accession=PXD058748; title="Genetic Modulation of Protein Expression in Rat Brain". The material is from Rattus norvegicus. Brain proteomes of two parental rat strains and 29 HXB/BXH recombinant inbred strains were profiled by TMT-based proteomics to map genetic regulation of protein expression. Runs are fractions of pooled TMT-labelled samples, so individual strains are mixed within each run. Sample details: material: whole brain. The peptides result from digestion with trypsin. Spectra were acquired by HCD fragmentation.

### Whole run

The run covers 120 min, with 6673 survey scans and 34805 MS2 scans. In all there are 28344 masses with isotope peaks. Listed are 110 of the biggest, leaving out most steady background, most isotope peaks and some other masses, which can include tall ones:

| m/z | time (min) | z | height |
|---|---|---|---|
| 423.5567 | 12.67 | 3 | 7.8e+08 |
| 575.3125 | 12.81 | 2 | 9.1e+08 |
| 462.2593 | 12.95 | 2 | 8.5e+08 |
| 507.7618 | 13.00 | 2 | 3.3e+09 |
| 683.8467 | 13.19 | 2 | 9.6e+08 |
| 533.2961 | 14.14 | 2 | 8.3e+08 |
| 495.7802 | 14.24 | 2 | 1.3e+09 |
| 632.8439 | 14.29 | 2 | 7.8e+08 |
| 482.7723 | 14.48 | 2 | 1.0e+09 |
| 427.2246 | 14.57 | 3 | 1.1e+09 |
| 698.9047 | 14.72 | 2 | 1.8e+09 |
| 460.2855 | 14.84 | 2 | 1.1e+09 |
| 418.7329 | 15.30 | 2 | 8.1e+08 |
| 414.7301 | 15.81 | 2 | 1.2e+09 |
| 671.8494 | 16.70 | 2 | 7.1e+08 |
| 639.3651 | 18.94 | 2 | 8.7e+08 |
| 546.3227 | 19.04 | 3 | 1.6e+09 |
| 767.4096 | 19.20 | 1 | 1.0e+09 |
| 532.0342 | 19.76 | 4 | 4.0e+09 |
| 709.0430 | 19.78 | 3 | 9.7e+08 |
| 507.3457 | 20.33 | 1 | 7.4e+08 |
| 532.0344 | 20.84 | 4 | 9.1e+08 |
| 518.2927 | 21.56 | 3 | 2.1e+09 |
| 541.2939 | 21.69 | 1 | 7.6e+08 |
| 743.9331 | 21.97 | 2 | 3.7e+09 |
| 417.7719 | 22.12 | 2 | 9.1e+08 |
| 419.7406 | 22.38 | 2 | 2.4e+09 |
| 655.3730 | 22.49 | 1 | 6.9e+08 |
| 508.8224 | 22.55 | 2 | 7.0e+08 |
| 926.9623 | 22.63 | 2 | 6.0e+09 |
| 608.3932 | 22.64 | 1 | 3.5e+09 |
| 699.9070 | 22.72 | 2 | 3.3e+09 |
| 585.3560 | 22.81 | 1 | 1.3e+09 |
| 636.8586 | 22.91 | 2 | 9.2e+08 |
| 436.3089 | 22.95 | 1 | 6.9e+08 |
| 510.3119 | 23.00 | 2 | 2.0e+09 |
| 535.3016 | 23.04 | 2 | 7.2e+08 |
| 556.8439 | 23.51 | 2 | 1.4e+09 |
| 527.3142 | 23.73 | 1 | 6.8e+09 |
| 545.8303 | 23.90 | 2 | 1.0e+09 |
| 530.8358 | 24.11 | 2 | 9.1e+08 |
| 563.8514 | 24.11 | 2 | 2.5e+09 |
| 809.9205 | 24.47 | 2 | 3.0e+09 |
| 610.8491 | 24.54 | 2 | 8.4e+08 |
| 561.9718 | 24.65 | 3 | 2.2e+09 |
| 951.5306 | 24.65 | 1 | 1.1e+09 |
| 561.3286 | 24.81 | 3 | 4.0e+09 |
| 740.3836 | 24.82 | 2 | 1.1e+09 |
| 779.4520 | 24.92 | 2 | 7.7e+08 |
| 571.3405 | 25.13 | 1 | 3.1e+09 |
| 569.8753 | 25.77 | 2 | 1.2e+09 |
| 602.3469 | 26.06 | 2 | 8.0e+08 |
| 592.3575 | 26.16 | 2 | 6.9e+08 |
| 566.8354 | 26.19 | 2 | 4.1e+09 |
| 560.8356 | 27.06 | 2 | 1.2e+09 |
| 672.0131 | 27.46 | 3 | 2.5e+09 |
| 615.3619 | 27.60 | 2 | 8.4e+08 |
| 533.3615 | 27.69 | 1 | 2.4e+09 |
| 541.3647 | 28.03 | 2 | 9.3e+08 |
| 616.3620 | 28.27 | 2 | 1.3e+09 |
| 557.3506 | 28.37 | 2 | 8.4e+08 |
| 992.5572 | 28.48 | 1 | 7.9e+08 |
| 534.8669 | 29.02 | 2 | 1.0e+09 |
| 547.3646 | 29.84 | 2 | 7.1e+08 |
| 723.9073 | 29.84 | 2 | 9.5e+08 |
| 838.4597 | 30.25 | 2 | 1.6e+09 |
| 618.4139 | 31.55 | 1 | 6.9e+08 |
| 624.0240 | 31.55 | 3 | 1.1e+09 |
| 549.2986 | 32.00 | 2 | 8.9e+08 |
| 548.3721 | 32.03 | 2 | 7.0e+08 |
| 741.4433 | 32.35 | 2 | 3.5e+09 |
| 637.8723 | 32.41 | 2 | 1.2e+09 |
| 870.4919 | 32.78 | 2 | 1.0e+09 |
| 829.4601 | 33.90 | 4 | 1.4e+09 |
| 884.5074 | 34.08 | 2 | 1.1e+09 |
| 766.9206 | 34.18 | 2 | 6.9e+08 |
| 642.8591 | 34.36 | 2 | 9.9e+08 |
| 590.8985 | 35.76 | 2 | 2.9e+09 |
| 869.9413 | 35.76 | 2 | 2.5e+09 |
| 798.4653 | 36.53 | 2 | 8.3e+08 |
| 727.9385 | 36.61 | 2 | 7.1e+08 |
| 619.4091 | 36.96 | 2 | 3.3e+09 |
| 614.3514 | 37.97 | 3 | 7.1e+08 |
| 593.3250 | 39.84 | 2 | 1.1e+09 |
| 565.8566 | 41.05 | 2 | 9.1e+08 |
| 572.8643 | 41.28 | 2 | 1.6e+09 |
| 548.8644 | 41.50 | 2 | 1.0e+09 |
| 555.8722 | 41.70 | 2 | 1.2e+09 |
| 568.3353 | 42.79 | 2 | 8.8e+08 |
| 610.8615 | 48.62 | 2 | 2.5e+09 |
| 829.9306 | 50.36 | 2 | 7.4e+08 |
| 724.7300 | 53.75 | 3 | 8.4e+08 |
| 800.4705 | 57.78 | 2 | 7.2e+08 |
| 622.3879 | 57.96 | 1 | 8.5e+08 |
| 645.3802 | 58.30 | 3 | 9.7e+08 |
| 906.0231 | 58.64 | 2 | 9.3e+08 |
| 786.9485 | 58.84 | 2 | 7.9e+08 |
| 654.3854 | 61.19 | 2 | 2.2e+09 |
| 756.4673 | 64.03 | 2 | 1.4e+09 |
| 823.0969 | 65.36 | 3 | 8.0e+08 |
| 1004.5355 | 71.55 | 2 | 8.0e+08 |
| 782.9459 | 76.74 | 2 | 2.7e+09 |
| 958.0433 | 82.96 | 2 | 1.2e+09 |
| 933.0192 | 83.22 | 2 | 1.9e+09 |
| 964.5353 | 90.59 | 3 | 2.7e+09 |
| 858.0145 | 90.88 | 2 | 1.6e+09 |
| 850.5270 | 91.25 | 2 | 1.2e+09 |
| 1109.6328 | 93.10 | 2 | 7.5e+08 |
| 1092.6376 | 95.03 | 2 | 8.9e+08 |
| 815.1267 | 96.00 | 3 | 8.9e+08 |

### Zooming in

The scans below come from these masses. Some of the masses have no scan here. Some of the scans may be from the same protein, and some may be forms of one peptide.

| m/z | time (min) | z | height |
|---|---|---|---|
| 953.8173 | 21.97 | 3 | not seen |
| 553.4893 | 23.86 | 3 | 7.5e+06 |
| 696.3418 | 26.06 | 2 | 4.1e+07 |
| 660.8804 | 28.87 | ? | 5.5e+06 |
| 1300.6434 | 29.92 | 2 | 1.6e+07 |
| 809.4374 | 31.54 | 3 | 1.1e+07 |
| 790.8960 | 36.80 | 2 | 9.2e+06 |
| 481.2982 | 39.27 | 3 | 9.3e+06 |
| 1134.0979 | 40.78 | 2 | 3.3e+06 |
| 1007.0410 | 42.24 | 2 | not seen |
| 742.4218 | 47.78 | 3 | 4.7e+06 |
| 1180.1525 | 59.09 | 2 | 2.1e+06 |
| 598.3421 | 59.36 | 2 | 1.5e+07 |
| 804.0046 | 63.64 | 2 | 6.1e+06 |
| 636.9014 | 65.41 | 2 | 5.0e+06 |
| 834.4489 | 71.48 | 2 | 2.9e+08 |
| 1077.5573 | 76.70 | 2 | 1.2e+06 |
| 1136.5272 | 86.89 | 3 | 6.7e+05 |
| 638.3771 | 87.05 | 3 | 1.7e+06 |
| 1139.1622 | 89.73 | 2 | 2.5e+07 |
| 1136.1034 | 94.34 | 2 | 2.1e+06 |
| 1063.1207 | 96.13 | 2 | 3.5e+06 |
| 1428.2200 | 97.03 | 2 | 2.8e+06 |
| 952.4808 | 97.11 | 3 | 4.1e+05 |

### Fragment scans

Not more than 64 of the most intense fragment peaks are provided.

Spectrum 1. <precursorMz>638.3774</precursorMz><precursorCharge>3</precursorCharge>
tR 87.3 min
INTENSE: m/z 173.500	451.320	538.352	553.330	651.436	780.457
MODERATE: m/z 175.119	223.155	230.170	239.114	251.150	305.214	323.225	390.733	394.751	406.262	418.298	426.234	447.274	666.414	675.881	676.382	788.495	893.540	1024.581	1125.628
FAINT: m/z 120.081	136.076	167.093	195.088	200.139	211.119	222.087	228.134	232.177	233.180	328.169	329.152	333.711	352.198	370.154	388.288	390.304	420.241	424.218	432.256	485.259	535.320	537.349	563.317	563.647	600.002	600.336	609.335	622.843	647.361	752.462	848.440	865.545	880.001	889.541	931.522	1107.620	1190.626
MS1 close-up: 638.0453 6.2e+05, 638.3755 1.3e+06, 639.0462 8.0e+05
Candidate: (tmtpro)-TFINLMTHISK(tmtpro) (0.99)
Peaks accounted for:
451.32: y1
538.35: y2
651.44: y3
788.50: y4
394.75: y4^2
889.54: y5
406.26: b1
553.33: b2
666.41: b3
780.46: b4
893.54: b5
1024.58: b6
1125.63: b7
535.32: b2-H2O
1107.62: b7-H2O
622.84: b8-H2O^2
752.46: a4
865.55: a5
200.14: int(IN-CO)
211.12: int(TH-CO)
223.16: int(HI-CO)
228.13: int(IN)
239.11: int(TH)
251.15: int(HI)
352.20: int(THI)
370.15: int(MTH)
120.08: Imm-F
305.21: whole tag

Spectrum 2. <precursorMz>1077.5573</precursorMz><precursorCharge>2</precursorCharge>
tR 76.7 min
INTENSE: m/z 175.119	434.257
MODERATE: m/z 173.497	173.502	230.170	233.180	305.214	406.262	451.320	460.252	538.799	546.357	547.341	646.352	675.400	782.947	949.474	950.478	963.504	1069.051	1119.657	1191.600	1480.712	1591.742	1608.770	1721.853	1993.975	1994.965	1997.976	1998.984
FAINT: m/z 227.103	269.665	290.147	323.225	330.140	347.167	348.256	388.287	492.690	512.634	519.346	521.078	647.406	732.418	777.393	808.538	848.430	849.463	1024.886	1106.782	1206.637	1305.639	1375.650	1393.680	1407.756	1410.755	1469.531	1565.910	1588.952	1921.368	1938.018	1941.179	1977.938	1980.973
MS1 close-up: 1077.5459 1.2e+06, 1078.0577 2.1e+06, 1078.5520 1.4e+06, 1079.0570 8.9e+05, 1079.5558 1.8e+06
Candidate: (tmtpro)-EIQSSNLETAMSVIGDR (0.99)
Peaks accounted for:
175.12: y1
290.15: y2
347.17: y3
460.25: y4
646.35: y6
777.39: y7
848.43: y8
949.47: y9
1191.60: y11
1305.64: y12
434.26: b1
547.34: b2
675.40: b3
849.46: b5
963.50: b6
330.14: y3-NH3
1375.65: y13-NH3
406.26: a1
519.35: a2
647.41: a3
1069.05: parent-NH3^2
305.21: whole tag
950.48: y9 13C

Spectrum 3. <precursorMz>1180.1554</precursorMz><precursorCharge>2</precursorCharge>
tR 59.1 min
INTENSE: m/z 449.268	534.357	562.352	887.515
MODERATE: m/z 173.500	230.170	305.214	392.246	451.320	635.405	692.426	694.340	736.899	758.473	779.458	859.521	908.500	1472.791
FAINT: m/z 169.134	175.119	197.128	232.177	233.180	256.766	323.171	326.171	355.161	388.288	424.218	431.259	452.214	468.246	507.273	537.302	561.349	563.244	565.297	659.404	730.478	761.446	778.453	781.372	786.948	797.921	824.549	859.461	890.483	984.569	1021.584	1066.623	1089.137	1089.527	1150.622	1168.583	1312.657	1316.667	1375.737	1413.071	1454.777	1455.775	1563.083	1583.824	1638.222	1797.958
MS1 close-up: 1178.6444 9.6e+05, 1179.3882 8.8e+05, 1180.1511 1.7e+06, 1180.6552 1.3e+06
Candidate: (tmtpro)-SGLPVEPPQEIESGPSK(tmtpro) (0.99)
Peaks accounted for:
451.32: y1
635.41: y3
692.43: y4
779.46: y5
908.50: y6
1021.58: y7
1150.62: y8
1375.74: y10
1472.79: y11
736.90: y11^2
1797.96: y14
392.25: b1
449.27: b2
562.35: b3
659.40: b4
758.47: b5
887.52: b6
984.57: b7
761.45: y5-H2O
890.48: y6-H2O
1454.78: y11-H2O
1455.78: y11-NH3
1583.82: y12-H2O
431.26: b2-H2O
534.36: a3
730.48: a5
859.52: a6
169.13: int(PV-CO)
197.13: int(PV)
323.17: int(PPQ)
326.17: int(PVE)
355.16: int(PQE)
452.21: int(EPPQ)
468.25: int(PQEI)
565.30: int(PPQEI)
694.34: int(PPQEIE)
305.21: whole tag

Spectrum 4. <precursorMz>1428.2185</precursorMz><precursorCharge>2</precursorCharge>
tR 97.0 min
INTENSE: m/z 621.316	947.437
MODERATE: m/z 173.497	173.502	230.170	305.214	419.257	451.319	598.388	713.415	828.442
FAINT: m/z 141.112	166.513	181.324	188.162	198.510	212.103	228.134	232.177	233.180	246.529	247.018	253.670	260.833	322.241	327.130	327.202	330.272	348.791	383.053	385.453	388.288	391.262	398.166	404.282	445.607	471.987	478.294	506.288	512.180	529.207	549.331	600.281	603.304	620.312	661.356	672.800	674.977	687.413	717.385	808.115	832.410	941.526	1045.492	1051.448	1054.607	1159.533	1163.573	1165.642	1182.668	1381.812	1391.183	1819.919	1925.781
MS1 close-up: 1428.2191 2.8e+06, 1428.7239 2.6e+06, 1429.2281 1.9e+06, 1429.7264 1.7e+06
Candidate: (tmtpro)-NSDPNDPNGEMVVQLLDDFK(tmtpro) (0.99)
Peaks accounted for:
451.32: y1
598.39: y2
713.42: y3
828.44: y4
941.53: y5
1054.61: y6
1182.67: y7
419.26: b1
506.29: b2
621.32: b3
832.41: b5
947.44: b6
1165.64: y7-NH3
603.30: b3-H2O
391.26: a1
478.29: a2
212.10: int(PN)
228.13: int(VQ)
327.13: int(DPN)
327.20: int(VVQ)
398.17: int(PNGE)
529.21: int(PNGEM)
305.21: whole tag

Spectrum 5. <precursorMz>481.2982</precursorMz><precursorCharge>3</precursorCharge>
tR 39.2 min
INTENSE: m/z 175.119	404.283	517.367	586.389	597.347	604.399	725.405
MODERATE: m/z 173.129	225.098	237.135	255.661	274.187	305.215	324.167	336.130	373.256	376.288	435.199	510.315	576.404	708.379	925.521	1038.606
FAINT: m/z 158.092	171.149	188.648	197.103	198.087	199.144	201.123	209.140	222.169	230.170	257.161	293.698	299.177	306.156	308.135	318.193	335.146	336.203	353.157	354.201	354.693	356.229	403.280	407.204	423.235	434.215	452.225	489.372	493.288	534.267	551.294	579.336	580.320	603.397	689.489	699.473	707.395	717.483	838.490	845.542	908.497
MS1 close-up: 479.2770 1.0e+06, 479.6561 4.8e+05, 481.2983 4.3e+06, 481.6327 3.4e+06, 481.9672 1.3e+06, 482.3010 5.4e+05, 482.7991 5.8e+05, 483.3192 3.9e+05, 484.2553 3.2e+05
Candidate: (tmtpro)-VLSIQSHVVR (0.99)
Peaks accounted for:
175.12: y1
274.19: y2
373.26: y3
510.32: y4
255.66: y4^2
597.35: y5
299.18: y5^2
725.41: y6
838.49: y7
925.52: y8
1038.61: y9
404.28: b1
517.37: b2
604.40: b3
717.48: b4
845.54: b5
158.09: y1-NH3
257.16: y2-NH3
356.23: y3-NH3
493.29: y4-NH3
579.34: y5-H2O
580.32: y5-NH3
707.40: y6-H2O
708.38: y6-NH3
354.20: y6-H2O^2
354.69: y6-NH3^2
908.50: y8-NH3
586.39: b3-H2O
699.47: b4-H2O
376.29: a1
489.37: a2
576.40: a3
689.49: a4
171.15: int(VV-CO)
173.13: int(LS-CO)
197.10: int(SH-CO)
199.14: int(VV)
201.12: int(LS)
209.14: int(HV-CO)
225.10: int(SH)
237.14: int(HV)
306.16: int(SHV-H2O)
324.17: int(SHV)
335.15: int(QSH-H2O)
336.20: int(HVV)
353.16: int(QSH)
423.24: int(SHVV)
452.23: int(QSHV)
305.22: whole tag

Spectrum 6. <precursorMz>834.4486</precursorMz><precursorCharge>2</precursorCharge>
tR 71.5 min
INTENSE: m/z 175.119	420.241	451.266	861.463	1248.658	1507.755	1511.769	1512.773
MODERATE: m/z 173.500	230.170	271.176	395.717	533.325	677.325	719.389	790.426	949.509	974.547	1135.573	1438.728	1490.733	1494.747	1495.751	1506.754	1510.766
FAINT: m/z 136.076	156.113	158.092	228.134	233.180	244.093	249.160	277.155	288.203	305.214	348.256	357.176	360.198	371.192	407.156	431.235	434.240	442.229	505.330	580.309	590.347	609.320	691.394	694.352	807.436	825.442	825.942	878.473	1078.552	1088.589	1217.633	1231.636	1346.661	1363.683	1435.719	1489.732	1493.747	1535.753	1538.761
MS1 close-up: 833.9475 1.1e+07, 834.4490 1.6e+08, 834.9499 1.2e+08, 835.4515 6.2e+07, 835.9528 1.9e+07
Candidate: (tmtpro)-DLGEAALNEYLR (0.99)
Peaks accounted for:
175.12: y1
288.20: y2
451.27: y3
580.31: y4
694.35: y5
807.44: y6
878.47: y7
949.51: y8
1078.55: y9
1135.57: y10
1248.66: y11
420.24: b1
533.33: b2
590.35: b3
719.39: b4
790.43: b5
861.46: b6
974.55: b7
1088.59: b8
1217.63: b9
158.09: y1-NH3
271.18: y2-NH3
434.24: y3-NH3
677.33: y5-NH3
1231.64: y11-NH3
505.33: a2
691.39: a4
825.44: parent-H2O^2
825.94: parent-NH3^2
228.13: int(LN)
244.09: int(NE)
249.16: int(YL-CO)
277.16: int(YL)
357.18: int(LNE)
371.19: int(LGEA)
407.16: int(NEY)
136.08: Imm-Y
305.21: whole tag

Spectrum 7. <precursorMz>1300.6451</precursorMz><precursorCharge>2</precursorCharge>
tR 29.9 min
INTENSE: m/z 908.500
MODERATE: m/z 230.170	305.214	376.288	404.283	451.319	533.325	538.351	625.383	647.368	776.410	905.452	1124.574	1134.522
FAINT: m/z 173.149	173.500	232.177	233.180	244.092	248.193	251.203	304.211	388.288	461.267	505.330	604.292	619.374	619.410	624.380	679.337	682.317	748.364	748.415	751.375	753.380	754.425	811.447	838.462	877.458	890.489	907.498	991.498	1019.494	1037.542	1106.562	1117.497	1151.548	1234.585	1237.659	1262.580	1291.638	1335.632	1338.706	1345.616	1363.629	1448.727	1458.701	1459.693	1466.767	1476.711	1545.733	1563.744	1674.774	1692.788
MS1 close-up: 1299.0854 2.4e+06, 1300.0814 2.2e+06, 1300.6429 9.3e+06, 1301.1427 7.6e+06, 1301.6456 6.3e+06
Candidate: (tmtpro)-VENEENDQTLSEPGESSK(tmtpro) (0.99)
Peaks accounted for:
451.32: y1
538.35: y2
625.38: y3
754.43: y4
811.45: y5
908.50: y6
1037.54: y7
1124.57: y8
1237.66: y9
1338.71: y10
1466.77: y11
404.28: b1
533.33: b2
647.37: b3
776.41: b4
905.45: b5
1019.49: b6
1134.52: b7
1262.58: b8
1363.63: b9
1476.71: b10
1563.74: b11
1692.79: b12
890.49: y6-H2O
1106.56: y8-H2O
1117.50: b7-NH3
1345.62: b9-H2O
1458.70: b10-H2O
1459.69: b10-NH3
1545.73: b11-H2O
1674.77: b12-H2O
376.29: a1
505.33: a2
619.37: a3
748.42: a4
877.46: a5
991.50: a6
1234.59: a8
1335.63: a9
1448.73: a10
1291.64: parent-H2O^2
244.09: int(EN)
305.21: whole tag

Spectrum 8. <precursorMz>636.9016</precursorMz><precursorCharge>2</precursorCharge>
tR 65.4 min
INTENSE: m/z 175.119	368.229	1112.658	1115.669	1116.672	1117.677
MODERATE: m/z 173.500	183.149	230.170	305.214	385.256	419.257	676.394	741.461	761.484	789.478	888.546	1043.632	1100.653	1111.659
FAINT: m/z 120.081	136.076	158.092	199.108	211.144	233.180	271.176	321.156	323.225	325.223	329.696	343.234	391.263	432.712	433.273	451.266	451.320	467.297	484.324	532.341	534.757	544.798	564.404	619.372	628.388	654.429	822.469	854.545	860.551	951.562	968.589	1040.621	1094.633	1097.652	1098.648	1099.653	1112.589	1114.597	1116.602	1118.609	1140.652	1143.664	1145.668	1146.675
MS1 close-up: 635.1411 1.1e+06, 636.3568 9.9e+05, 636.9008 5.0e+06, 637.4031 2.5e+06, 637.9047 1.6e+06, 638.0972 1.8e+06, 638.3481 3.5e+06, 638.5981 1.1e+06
Candidate: (tmtpro)-NLSGLVPIR (0.99)
Peaks accounted for:
175.12: y1
385.26: y3
484.32: y4
654.43: y6
741.46: y7
854.55: y8
419.26: b1
532.34: b2
619.37: b3
676.39: b4
789.48: b5
888.55: b6
158.09: y1-NH3
271.18: y2-NH3
368.23: y3-NH3
467.30: y4-NH3
391.26: a1
761.48: a5
860.55: a6
628.39: parent-NH3^2
305.21: whole tag

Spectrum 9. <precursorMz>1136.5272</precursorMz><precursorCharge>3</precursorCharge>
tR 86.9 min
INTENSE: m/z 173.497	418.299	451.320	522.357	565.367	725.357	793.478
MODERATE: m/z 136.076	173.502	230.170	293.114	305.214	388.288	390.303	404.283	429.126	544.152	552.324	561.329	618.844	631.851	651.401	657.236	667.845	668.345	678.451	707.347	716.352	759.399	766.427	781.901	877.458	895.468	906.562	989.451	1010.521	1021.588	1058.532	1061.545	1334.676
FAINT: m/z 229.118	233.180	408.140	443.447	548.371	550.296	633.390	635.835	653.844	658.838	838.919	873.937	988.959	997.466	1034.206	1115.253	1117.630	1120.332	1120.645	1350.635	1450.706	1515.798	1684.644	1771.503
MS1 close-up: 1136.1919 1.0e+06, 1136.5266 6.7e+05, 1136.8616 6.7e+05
Candidate: (tmtpro)-LFLDLDM(ox)DDDLNSDDYEYEDEAK(tmtpro) (0.90)
Peaks accounted for:
451.32: y1
522.36: y2
651.40: y3
766.43: y4
895.47: y5
1058.53: y6
1350.64: y8
418.30: b1
565.37: b2
678.45: b3
793.48: b4
906.56: b5
1021.59: b6
633.39: y3-H2O
877.46: y5-H2O
1334.68: b9-CH4SO
390.30: a1
229.12: int(LD)
293.11: int(YE)
408.14: int(DYE)
136.08: Imm-Y
305.21: whole tag

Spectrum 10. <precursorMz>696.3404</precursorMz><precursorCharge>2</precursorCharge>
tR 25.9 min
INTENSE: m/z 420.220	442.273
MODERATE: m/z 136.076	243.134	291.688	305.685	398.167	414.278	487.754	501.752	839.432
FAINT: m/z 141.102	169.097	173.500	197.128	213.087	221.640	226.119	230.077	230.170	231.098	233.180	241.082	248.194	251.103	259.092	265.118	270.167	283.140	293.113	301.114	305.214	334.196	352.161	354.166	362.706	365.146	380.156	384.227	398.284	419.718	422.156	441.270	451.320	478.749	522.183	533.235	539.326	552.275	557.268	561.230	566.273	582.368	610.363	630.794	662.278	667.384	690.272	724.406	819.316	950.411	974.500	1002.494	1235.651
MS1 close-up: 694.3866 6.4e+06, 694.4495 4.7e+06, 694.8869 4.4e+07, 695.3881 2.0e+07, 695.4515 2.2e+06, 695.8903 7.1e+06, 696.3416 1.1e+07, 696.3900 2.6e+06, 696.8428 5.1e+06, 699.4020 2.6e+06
Candidate: (tmtpro)-HPAGGDYEEL (0.99)
Peaks accounted for:
950.41: y9
442.27: b1
539.33: b2
610.36: b3
667.38: b4
724.41: b5
362.71: b5^2
839.43: b6
420.22: b6^2
1002.49: b7
501.75: b7^2
566.27: b8^2
630.79: b9^2
243.13: y2-H2O
557.27: b8-H2O^2
414.28: a1
582.37: a3
974.50: a7
141.10: int(PA-CO)
169.10: int(PA)
226.12: int(PAG)
230.08: int(GGD)
231.10: int(EE-CO)
241.08: int(EE-H2O)
259.09: int(EE)
265.12: int(YE-CO)
283.14: int(PAGG)
293.11: int(YE)
301.11: int(AGGD)
398.17: int(PAGGD)
422.16: int(YEE)
561.23: int(PAGGDY)
136.08: Imm-Y
305.21: whole tag

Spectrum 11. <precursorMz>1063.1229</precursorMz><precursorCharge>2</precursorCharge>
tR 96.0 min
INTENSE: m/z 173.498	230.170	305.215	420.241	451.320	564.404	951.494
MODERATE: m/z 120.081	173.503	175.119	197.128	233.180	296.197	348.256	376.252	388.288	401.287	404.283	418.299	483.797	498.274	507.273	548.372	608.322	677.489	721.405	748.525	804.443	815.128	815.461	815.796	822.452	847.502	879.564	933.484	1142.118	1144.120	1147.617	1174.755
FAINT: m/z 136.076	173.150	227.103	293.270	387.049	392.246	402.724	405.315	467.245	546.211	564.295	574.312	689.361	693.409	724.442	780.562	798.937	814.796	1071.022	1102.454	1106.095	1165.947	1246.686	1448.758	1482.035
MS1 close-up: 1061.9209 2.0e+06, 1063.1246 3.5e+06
Candidate: (tmtpro)-DSTLTEPVVMALLK(tmtpro) (0.99)
Peaks accounted for:
451.32: y1
564.40: y2
677.49: y3
748.53: y4
879.56: y5
1174.76: y8
420.24: b1
507.27: b2
608.32: b3
721.41: b4
822.45: b5
951.49: b6
1147.62: b8
1246.69: b9
1448.76: b11
804.44: b5-H2O
933.48: b6-H2O
392.25: a1
693.41: a4
197.13: int(PV)
227.10: int(EP)
296.20: int(PVV)
498.27: int(PVVMA)
305.22: whole tag

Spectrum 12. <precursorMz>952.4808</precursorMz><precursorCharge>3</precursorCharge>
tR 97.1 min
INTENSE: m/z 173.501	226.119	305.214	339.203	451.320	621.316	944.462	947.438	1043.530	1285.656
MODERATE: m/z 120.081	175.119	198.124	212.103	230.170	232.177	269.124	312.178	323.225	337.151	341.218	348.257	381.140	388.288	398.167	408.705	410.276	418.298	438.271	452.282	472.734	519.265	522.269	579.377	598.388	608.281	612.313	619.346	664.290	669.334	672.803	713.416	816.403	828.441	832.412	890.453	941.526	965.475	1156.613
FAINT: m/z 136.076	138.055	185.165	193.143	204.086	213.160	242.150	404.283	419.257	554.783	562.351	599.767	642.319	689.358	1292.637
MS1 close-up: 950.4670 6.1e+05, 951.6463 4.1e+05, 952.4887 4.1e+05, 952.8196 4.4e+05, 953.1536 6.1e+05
Same neutral mass as scan 4, at another charge and at about the same time. Recurring here: that scan's b3, b5, b6, y1, y2, y3, y4 and y5.
Candidate: (tmtpro)-NSDPNDPNGEMVVQLLDDFK(tmtpro) (0.90)
Peaks accounted for:
451.32: y1
598.39: y2
713.42: y3
828.44: y4
941.53: y5
419.26: b1
621.32: b3
832.41: b5
947.44: b6
269.12: int(PNG)
341.22: int(VQL)
398.17: int(PNGE)
120.08: Imm-F
305.21: whole tag

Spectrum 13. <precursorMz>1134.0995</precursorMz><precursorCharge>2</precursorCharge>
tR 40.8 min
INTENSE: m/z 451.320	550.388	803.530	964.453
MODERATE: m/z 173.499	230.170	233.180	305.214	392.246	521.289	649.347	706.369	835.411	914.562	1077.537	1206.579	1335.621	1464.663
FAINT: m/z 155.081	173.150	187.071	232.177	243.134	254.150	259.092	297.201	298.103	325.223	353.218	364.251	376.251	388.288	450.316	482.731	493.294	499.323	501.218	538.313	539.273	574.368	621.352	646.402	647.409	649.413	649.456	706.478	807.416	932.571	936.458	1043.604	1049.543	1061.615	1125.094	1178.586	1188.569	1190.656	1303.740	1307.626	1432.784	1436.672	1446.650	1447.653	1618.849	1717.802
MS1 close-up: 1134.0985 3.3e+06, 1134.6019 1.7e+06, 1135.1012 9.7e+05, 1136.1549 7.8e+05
Candidate: (tmtpro)-SEQGEELEEEPGVVK(tmtpro) (0.99)
Peaks accounted for:
451.32: y1
550.39: y2
649.46: y3
706.48: y4
803.53: y5
932.57: y6
1061.62: y7
1190.66: y8
1303.74: y9
1432.78: y10
1618.85: y12
392.25: b1
521.29: b2
649.35: b3
706.37: b4
835.41: b5
964.45: b6
1077.54: b7
1206.58: b8
1335.62: b9
1464.66: b10
1717.80: b13
914.56: y6-H2O
1043.60: y7-H2O
1188.57: b8-H2O
1446.65: b10-H2O
364.25: a1
493.29: a2
621.35: a3
807.42: a5
936.46: a6
1049.54: a7
1178.59: a8
1307.63: a9
1436.67: a10
1125.09: parent-H2O^2
155.08: int(PG)
187.07: int(GE)
243.13: int(EL)
254.15: int(PGV)
259.09: int(EE)
353.22: int(PGVV)
501.22: int(EELE)
305.21: whole tag
1447.65: b10-H2O 13C

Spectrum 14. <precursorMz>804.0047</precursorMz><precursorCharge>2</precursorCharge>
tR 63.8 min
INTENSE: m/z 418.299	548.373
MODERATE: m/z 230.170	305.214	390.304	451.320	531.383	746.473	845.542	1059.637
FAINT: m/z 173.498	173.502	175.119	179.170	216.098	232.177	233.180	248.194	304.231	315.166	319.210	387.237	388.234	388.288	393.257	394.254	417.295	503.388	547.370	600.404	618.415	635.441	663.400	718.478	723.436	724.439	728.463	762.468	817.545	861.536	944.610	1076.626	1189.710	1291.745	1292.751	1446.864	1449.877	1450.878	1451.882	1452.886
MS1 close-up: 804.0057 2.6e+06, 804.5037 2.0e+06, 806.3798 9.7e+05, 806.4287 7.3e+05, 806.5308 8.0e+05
Candidate: (tmtpro)-IISQVVDPK(tmtpro) (0.99)
Peaks accounted for:
451.32: y1
548.37: y2
663.40: y3
762.47: y4
861.54: y5
1076.63: y7
1189.71: y8
418.30: b1
531.38: b2
618.42: b3
746.47: b4
845.54: b5
944.61: b6
1059.64: b7
600.40: b3-H2O
728.46: b4-H2O
390.30: a1
503.39: a2
718.48: a4
817.55: a5
216.10: int(SQ)
315.17: int(SQV)
305.21: whole tag

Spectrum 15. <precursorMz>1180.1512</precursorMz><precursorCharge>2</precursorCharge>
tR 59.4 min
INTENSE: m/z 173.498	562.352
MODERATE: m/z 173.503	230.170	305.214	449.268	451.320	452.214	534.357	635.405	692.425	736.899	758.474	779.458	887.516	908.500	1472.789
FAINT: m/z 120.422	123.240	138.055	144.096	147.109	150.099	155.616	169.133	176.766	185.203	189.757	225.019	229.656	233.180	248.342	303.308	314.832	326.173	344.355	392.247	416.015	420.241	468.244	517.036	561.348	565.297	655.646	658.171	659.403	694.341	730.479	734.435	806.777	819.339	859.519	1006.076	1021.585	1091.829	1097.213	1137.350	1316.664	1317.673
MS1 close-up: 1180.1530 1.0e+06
Same precursor as scan 3 and at about the same time. Shared peaks include scan 3's y1, y3, y4, y5, y6, y7, y11 and y11^2.
Candidate: (tmtpro)-SGLPVEPPQEIESGPSK(tmtpro) (0.99)
Peaks accounted for:
451.32: y1
635.41: y3
692.43: y4
779.46: y5
908.50: y6
1021.59: y7
1472.79: y11
736.90: y11^2
392.25: b1
449.27: b2
562.35: b3
659.40: b4
758.47: b5
887.52: b6
534.36: a3
730.48: a5
859.52: a6
326.17: int(PVE)
452.21: int(EPPQ)
468.24: int(PQEI)
565.30: int(PPQEI)
694.34: int(PPQEIE)
305.21: whole tag

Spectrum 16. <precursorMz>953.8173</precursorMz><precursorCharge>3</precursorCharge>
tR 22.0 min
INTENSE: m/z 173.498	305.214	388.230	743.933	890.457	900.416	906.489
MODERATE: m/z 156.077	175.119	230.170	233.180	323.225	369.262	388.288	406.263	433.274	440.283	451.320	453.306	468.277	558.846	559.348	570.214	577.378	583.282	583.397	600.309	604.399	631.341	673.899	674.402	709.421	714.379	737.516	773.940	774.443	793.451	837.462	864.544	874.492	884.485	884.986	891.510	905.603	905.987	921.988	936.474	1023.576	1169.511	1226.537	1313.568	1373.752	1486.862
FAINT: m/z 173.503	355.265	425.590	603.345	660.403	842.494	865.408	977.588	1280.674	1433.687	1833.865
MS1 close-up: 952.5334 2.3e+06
Candidate: (tmtpro)-K(tmtpro)PAPDTQAESGPGDGGGEPDGGVR (0.99)
Peaks accounted for:
175.12: y1
388.23: y4
600.31: y6
900.42: y10
1169.51: y13
1226.54: y14
1313.57: y15
737.52: b1
369.26: b1^2
905.60: b3
453.31: b3^2
559.35: b5^2
673.90: b7^2
709.42: b8^2
773.94: b9^2
583.28: y6-NH3
305.21: whole tag
674.40: b7^2 13C
774.44: b9^2 13C

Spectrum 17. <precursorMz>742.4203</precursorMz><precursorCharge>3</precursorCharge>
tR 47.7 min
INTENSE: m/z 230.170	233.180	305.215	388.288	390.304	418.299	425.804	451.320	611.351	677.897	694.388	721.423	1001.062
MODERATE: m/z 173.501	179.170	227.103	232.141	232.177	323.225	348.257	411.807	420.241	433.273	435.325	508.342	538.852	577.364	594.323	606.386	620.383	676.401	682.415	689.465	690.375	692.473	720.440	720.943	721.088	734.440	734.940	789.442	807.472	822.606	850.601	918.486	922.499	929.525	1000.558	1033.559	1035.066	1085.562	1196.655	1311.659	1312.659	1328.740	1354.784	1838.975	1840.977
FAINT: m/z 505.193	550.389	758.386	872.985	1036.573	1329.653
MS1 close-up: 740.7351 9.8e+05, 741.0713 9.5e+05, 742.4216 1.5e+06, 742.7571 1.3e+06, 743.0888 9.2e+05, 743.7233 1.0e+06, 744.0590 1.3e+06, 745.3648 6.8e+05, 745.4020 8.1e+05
Candidate: (tmtpro)-LK(tmtpro)PEYDIM(ox)C(cam)K(tmtpro) (0.99)
Peaks accounted for:
451.32: y1
611.35: y2
758.39: y3
418.30: b1
850.60: b2
425.80: b2^2
538.85: b4^2
620.38: b5^2
1354.78: b6
677.90: b6^2
734.44: b7^2
594.32: y2-NH3
694.39: y3-CH4SO
807.47: y4-CH4SO
922.50: y5-CH4SO
1085.56: y6-CH4SO
1311.66: y8-CH4SO
390.30: a1
822.61: a2
721.09: parent-CH4SO^3
505.19: int(PEYD)
305.22: whole tag
721.42: parent-CH4SO^3 13C
1312.66: y8-CH4SO 13C

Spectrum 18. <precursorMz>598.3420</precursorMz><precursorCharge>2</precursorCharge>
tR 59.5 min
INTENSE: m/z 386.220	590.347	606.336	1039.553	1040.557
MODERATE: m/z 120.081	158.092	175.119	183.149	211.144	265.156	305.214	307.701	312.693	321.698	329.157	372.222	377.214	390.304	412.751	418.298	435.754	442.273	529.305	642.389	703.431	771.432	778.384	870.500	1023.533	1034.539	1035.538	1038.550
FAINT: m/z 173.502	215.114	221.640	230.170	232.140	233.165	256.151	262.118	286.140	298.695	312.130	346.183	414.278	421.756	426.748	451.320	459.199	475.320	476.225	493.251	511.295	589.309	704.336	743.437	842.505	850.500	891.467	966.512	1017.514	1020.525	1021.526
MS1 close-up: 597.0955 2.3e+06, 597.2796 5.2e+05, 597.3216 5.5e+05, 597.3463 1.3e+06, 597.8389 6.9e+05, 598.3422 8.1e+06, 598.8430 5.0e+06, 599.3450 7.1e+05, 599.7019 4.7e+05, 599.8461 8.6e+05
Candidate: (tmtpro)-IGDLFNGR (0.99)
Peaks accounted for:
175.12: y1
232.14: y2
346.18: y3
493.25: y4
606.34: y5
778.38: y7
418.30: b1
475.32: b2
590.35: b3
703.43: b4
850.50: b5
158.09: y1-NH3
215.11: y2-NH3
329.16: y3-NH3
476.23: y4-NH3
589.31: y5-NH3
704.34: y6-NH3
390.30: a1
286.14: int(GDL)
120.08: Imm-F
305.21: whole tag

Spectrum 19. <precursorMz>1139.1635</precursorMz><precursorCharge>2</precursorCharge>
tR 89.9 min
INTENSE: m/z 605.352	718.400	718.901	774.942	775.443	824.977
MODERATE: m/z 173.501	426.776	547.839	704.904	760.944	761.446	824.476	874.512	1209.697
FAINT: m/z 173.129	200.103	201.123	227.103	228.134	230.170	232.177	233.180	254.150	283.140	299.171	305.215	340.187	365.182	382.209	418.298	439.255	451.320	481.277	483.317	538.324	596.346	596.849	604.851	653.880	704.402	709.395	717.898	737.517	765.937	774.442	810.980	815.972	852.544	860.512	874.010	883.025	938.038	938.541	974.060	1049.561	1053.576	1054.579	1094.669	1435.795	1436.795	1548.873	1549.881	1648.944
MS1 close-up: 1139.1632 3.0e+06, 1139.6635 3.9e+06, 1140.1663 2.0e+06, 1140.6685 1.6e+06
Candidate: (tmtpro)-K(tmtpro)DIEDPEIVVQATVL (0.99)
Peaks accounted for:
737.52: b1
852.54: b2
1094.67: b4
1209.70: b5
1435.80: b7
718.40: b7^2
1548.87: b8
774.94: b8^2
824.48: b9^2
874.01: b10^2
938.04: b11^2
709.40: b7-H2O^2
765.94: b8-H2O^2
299.17: int(VQA)
340.19: int(PEI)
439.26: int(PEIV)
538.32: int(PEIVV)
305.22: whole tag
718.90: b7^2 13C
775.44: b8^2 13C
1436.80: b7 13C
1549.88: b8 13C

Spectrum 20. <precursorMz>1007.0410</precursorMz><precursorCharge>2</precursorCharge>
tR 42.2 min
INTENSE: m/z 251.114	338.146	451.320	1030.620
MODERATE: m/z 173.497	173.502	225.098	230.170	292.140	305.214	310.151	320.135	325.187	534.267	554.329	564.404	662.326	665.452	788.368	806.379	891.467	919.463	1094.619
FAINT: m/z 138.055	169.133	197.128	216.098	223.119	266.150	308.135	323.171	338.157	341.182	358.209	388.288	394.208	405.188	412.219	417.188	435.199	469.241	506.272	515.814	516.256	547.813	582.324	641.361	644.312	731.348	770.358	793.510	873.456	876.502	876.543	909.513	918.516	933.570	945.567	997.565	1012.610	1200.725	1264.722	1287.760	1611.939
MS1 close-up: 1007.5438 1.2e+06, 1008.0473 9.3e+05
Candidate: (ac)-AHSPVQSGLPGM(ox)QTLK(tmtpro) (0.99)
Peaks accounted for:
451.32: y1
564.40: y2
665.45: y3
793.51: y4
997.57: y6
1094.62: y7
1264.72: y9
251.11: b2
338.15: b3
435.20: b4
534.27: b5
662.33: b6
806.38: b8
919.46: b9
876.54: y5-CH4SO
933.57: y6-CH4SO
1030.62: y7-CH4SO
1200.73: y9-CH4SO
1287.76: y10-CH4SO
1611.94: y13-CH4SO
320.14: b3-H2O
417.19: b4-H2O
516.26: b5-H2O
644.31: b6-H2O
731.35: b7-H2O
788.37: b8-H2O
223.12: a2
310.15: a3
506.27: a5
891.47: a9
169.13: int(PV-CO)
197.13: int(PV)
216.10: int(QS)
225.10: int(HS)
325.19: int(PVQ)
412.22: int(SPVQ)
469.24: int(PVQSG)
582.32: int(PVQSGL)
305.21: whole tag

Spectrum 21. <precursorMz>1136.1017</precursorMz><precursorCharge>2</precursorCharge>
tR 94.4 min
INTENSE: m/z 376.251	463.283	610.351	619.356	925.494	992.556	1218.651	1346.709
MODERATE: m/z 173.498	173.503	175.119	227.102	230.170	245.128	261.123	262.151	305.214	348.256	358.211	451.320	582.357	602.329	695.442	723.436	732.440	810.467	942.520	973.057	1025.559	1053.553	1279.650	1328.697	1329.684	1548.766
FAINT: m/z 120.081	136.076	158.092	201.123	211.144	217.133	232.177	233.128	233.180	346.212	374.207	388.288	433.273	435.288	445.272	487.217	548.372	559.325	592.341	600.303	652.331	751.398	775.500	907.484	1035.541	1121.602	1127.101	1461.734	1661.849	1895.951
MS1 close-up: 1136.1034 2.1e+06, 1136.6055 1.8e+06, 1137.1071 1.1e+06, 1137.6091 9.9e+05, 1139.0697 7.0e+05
Candidate: (tmtpro)-ASFLSDQPEPYLPFLSR (0.99)
Peaks accounted for:
175.12: y1
262.15: y2
619.36: y5
732.44: y6
992.56: y8
1121.60: y9
1218.65: y10
1346.71: y11
1461.73: y12
1548.77: y13
1661.85: y14
1895.95: y16
376.25: b1
463.28: b2
610.35: b3
723.44: b4
810.47: b5
925.49: b6
1053.55: b7
1279.65: b9
158.09: y1-NH3
358.21: y3-NH3
602.33: y5-NH3
1328.70: y11-H2O
1329.68: y11-NH3
445.27: b2-H2O
592.34: b3-H2O
907.48: b6-H2O
1035.54: b7-H2O
348.26: a1
435.29: a2
582.36: a3
695.44: a4
1025.56: a7
1127.10: parent-H2O^2
201.12: int(LS)
211.14: int(LP)
217.13: int(PF-CO)
227.10: int(PE)
233.13: int(PY-CO)
245.13: int(PF)
261.12: int(PY)
374.21: int(PYL)
487.22: int(PEPY)
600.30: int(PEPYL)
120.08: Imm-F
136.08: Imm-Y
305.21: whole tag

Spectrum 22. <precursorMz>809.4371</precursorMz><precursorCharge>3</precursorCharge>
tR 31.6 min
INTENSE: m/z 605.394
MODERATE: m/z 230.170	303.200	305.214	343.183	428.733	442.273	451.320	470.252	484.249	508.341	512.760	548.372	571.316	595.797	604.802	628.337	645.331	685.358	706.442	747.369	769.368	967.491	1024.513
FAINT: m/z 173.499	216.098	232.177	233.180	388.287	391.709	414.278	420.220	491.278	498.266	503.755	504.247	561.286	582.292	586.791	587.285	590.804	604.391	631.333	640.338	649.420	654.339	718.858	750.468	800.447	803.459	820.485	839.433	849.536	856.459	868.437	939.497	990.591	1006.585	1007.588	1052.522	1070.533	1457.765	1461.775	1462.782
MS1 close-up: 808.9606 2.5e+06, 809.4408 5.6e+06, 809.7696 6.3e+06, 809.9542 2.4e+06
Candidate: (tmtpro)-HEGGPGQGPSVEGLNTPGK(tmtpro) (0.99)
Peaks accounted for:
451.32: y1
508.34: y2
605.39: y3
303.20: y3^2
706.44: y4
820.49: y5
990.59: y7
442.27: b1
571.32: b2
628.34: b3
685.36: b4
343.18: b4^2
391.71: b5^2
839.43: b6
420.22: b6^2
967.49: b7
484.25: b7^2
1024.51: b8
512.76: b8^2
561.29: b9^2
604.80: b10^2
654.34: b11^2
718.86: b12^2
747.37: b13^2
803.46: y5-NH3
503.76: b8-H2O^2
504.25: b8-NH3^2
595.80: b10-H2O^2
645.33: b11-H2O^2
414.28: a1
939.50: a7
216.10: int(NT)
305.21: whole tag

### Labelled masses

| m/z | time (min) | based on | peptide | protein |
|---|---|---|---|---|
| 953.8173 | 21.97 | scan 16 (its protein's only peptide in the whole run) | (tmtpro)-K(tmtpro)PAPDTQAESGPGDGGGEPDGGVR | Larp1 (rests on one peptide) |
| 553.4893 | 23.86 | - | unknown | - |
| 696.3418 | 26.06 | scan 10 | (tmtpro)-HPAGGDYEEL | Rabl6 |
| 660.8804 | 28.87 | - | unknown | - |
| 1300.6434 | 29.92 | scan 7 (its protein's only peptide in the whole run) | (tmtpro)-VENEENDQTLSEPGESSK(tmtpro) | Sfr1 (rests on one peptide) |
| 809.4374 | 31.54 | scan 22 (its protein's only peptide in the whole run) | (tmtpro)-HEGGPGQGPSVEGLNTPGK(tmtpro) | Arfgap3 (rests on one peptide) |
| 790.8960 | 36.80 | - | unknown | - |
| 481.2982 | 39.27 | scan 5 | (tmtpro)-VLSIQSHVVR | Pdxk |
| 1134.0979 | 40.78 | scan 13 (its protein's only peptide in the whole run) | (tmtpro)-SEQGEELEEEPGVVK(tmtpro) | Mtres1 (rests on one peptide) |
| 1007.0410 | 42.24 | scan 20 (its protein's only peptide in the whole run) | (ac)-AHSPVQSGLPGM(ox)QTLK(tmtpro) | Stk24 (rests on one peptide) |
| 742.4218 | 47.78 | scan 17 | (tmtpro)-LK(tmtpro)PEYDIM(ox)C(cam)K(tmtpro) | Ola1 |
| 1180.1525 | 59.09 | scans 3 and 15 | (tmtpro)-SGLPVEPPQEIESGPSK(tmtpro) | Mtcl3 |
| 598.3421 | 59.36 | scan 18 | (tmtpro)-IGDLFNGR | Srpk1 |
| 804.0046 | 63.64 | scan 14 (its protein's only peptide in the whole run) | (tmtpro)-IISQVVDPK(tmtpro) | Bod1 (rests on one peptide) |
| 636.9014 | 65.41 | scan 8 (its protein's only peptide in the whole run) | (tmtpro)-NLSGLVPIR | Inpp4a (rests on one peptide) |
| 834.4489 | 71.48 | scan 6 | (tmtpro)-DLGEAALNEYLR | Aldh1l1 |
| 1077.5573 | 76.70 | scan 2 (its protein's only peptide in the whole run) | (tmtpro)-EIQSSNLETAMSVIGDR | Hypk (rests on one peptide) |
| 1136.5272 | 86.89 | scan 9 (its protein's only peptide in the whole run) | (tmtpro)-LFLDLDM(ox)DDDLNSDDYEYEDEAK(tmtpro) | Usp13 (rests on one peptide) |
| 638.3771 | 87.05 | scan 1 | (tmtpro)-TFINLMTHISK(tmtpro) | Atp6v1h |
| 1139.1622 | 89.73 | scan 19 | (tmtpro)-K(tmtpro)DIEDPEIVVQATVL | Pdxk |
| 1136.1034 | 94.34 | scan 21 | (tmtpro)-ASFLSDQPEPYLPFLSR | Dennd5a |
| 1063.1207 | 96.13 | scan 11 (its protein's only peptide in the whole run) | (tmtpro)-DSTLTEPVVMALLK(tmtpro) | Ppp2r5c (rests on one peptide) |
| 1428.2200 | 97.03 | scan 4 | (tmtpro)-NSDPNDPNGEMVVQLLDDFK(tmtpro) | Srpk1 |
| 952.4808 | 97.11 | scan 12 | (tmtpro)-NSDPNDPNGEMVVQLLDDFK(tmtpro) | Srpk1 |

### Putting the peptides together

- Scans 4, 12 and 18: 2 peptides of SRSF protein kinase 1 (Srpk1, A0A9K3Y6Q8). These scans cover residues 72-79 and 133-152 of its 655 residues.
- Scans 5 and 19: 2 peptides of Pyridoxal kinase (Pdxk, O35331). These scans cover residues 7-16 and 298-312 of its 312 residues.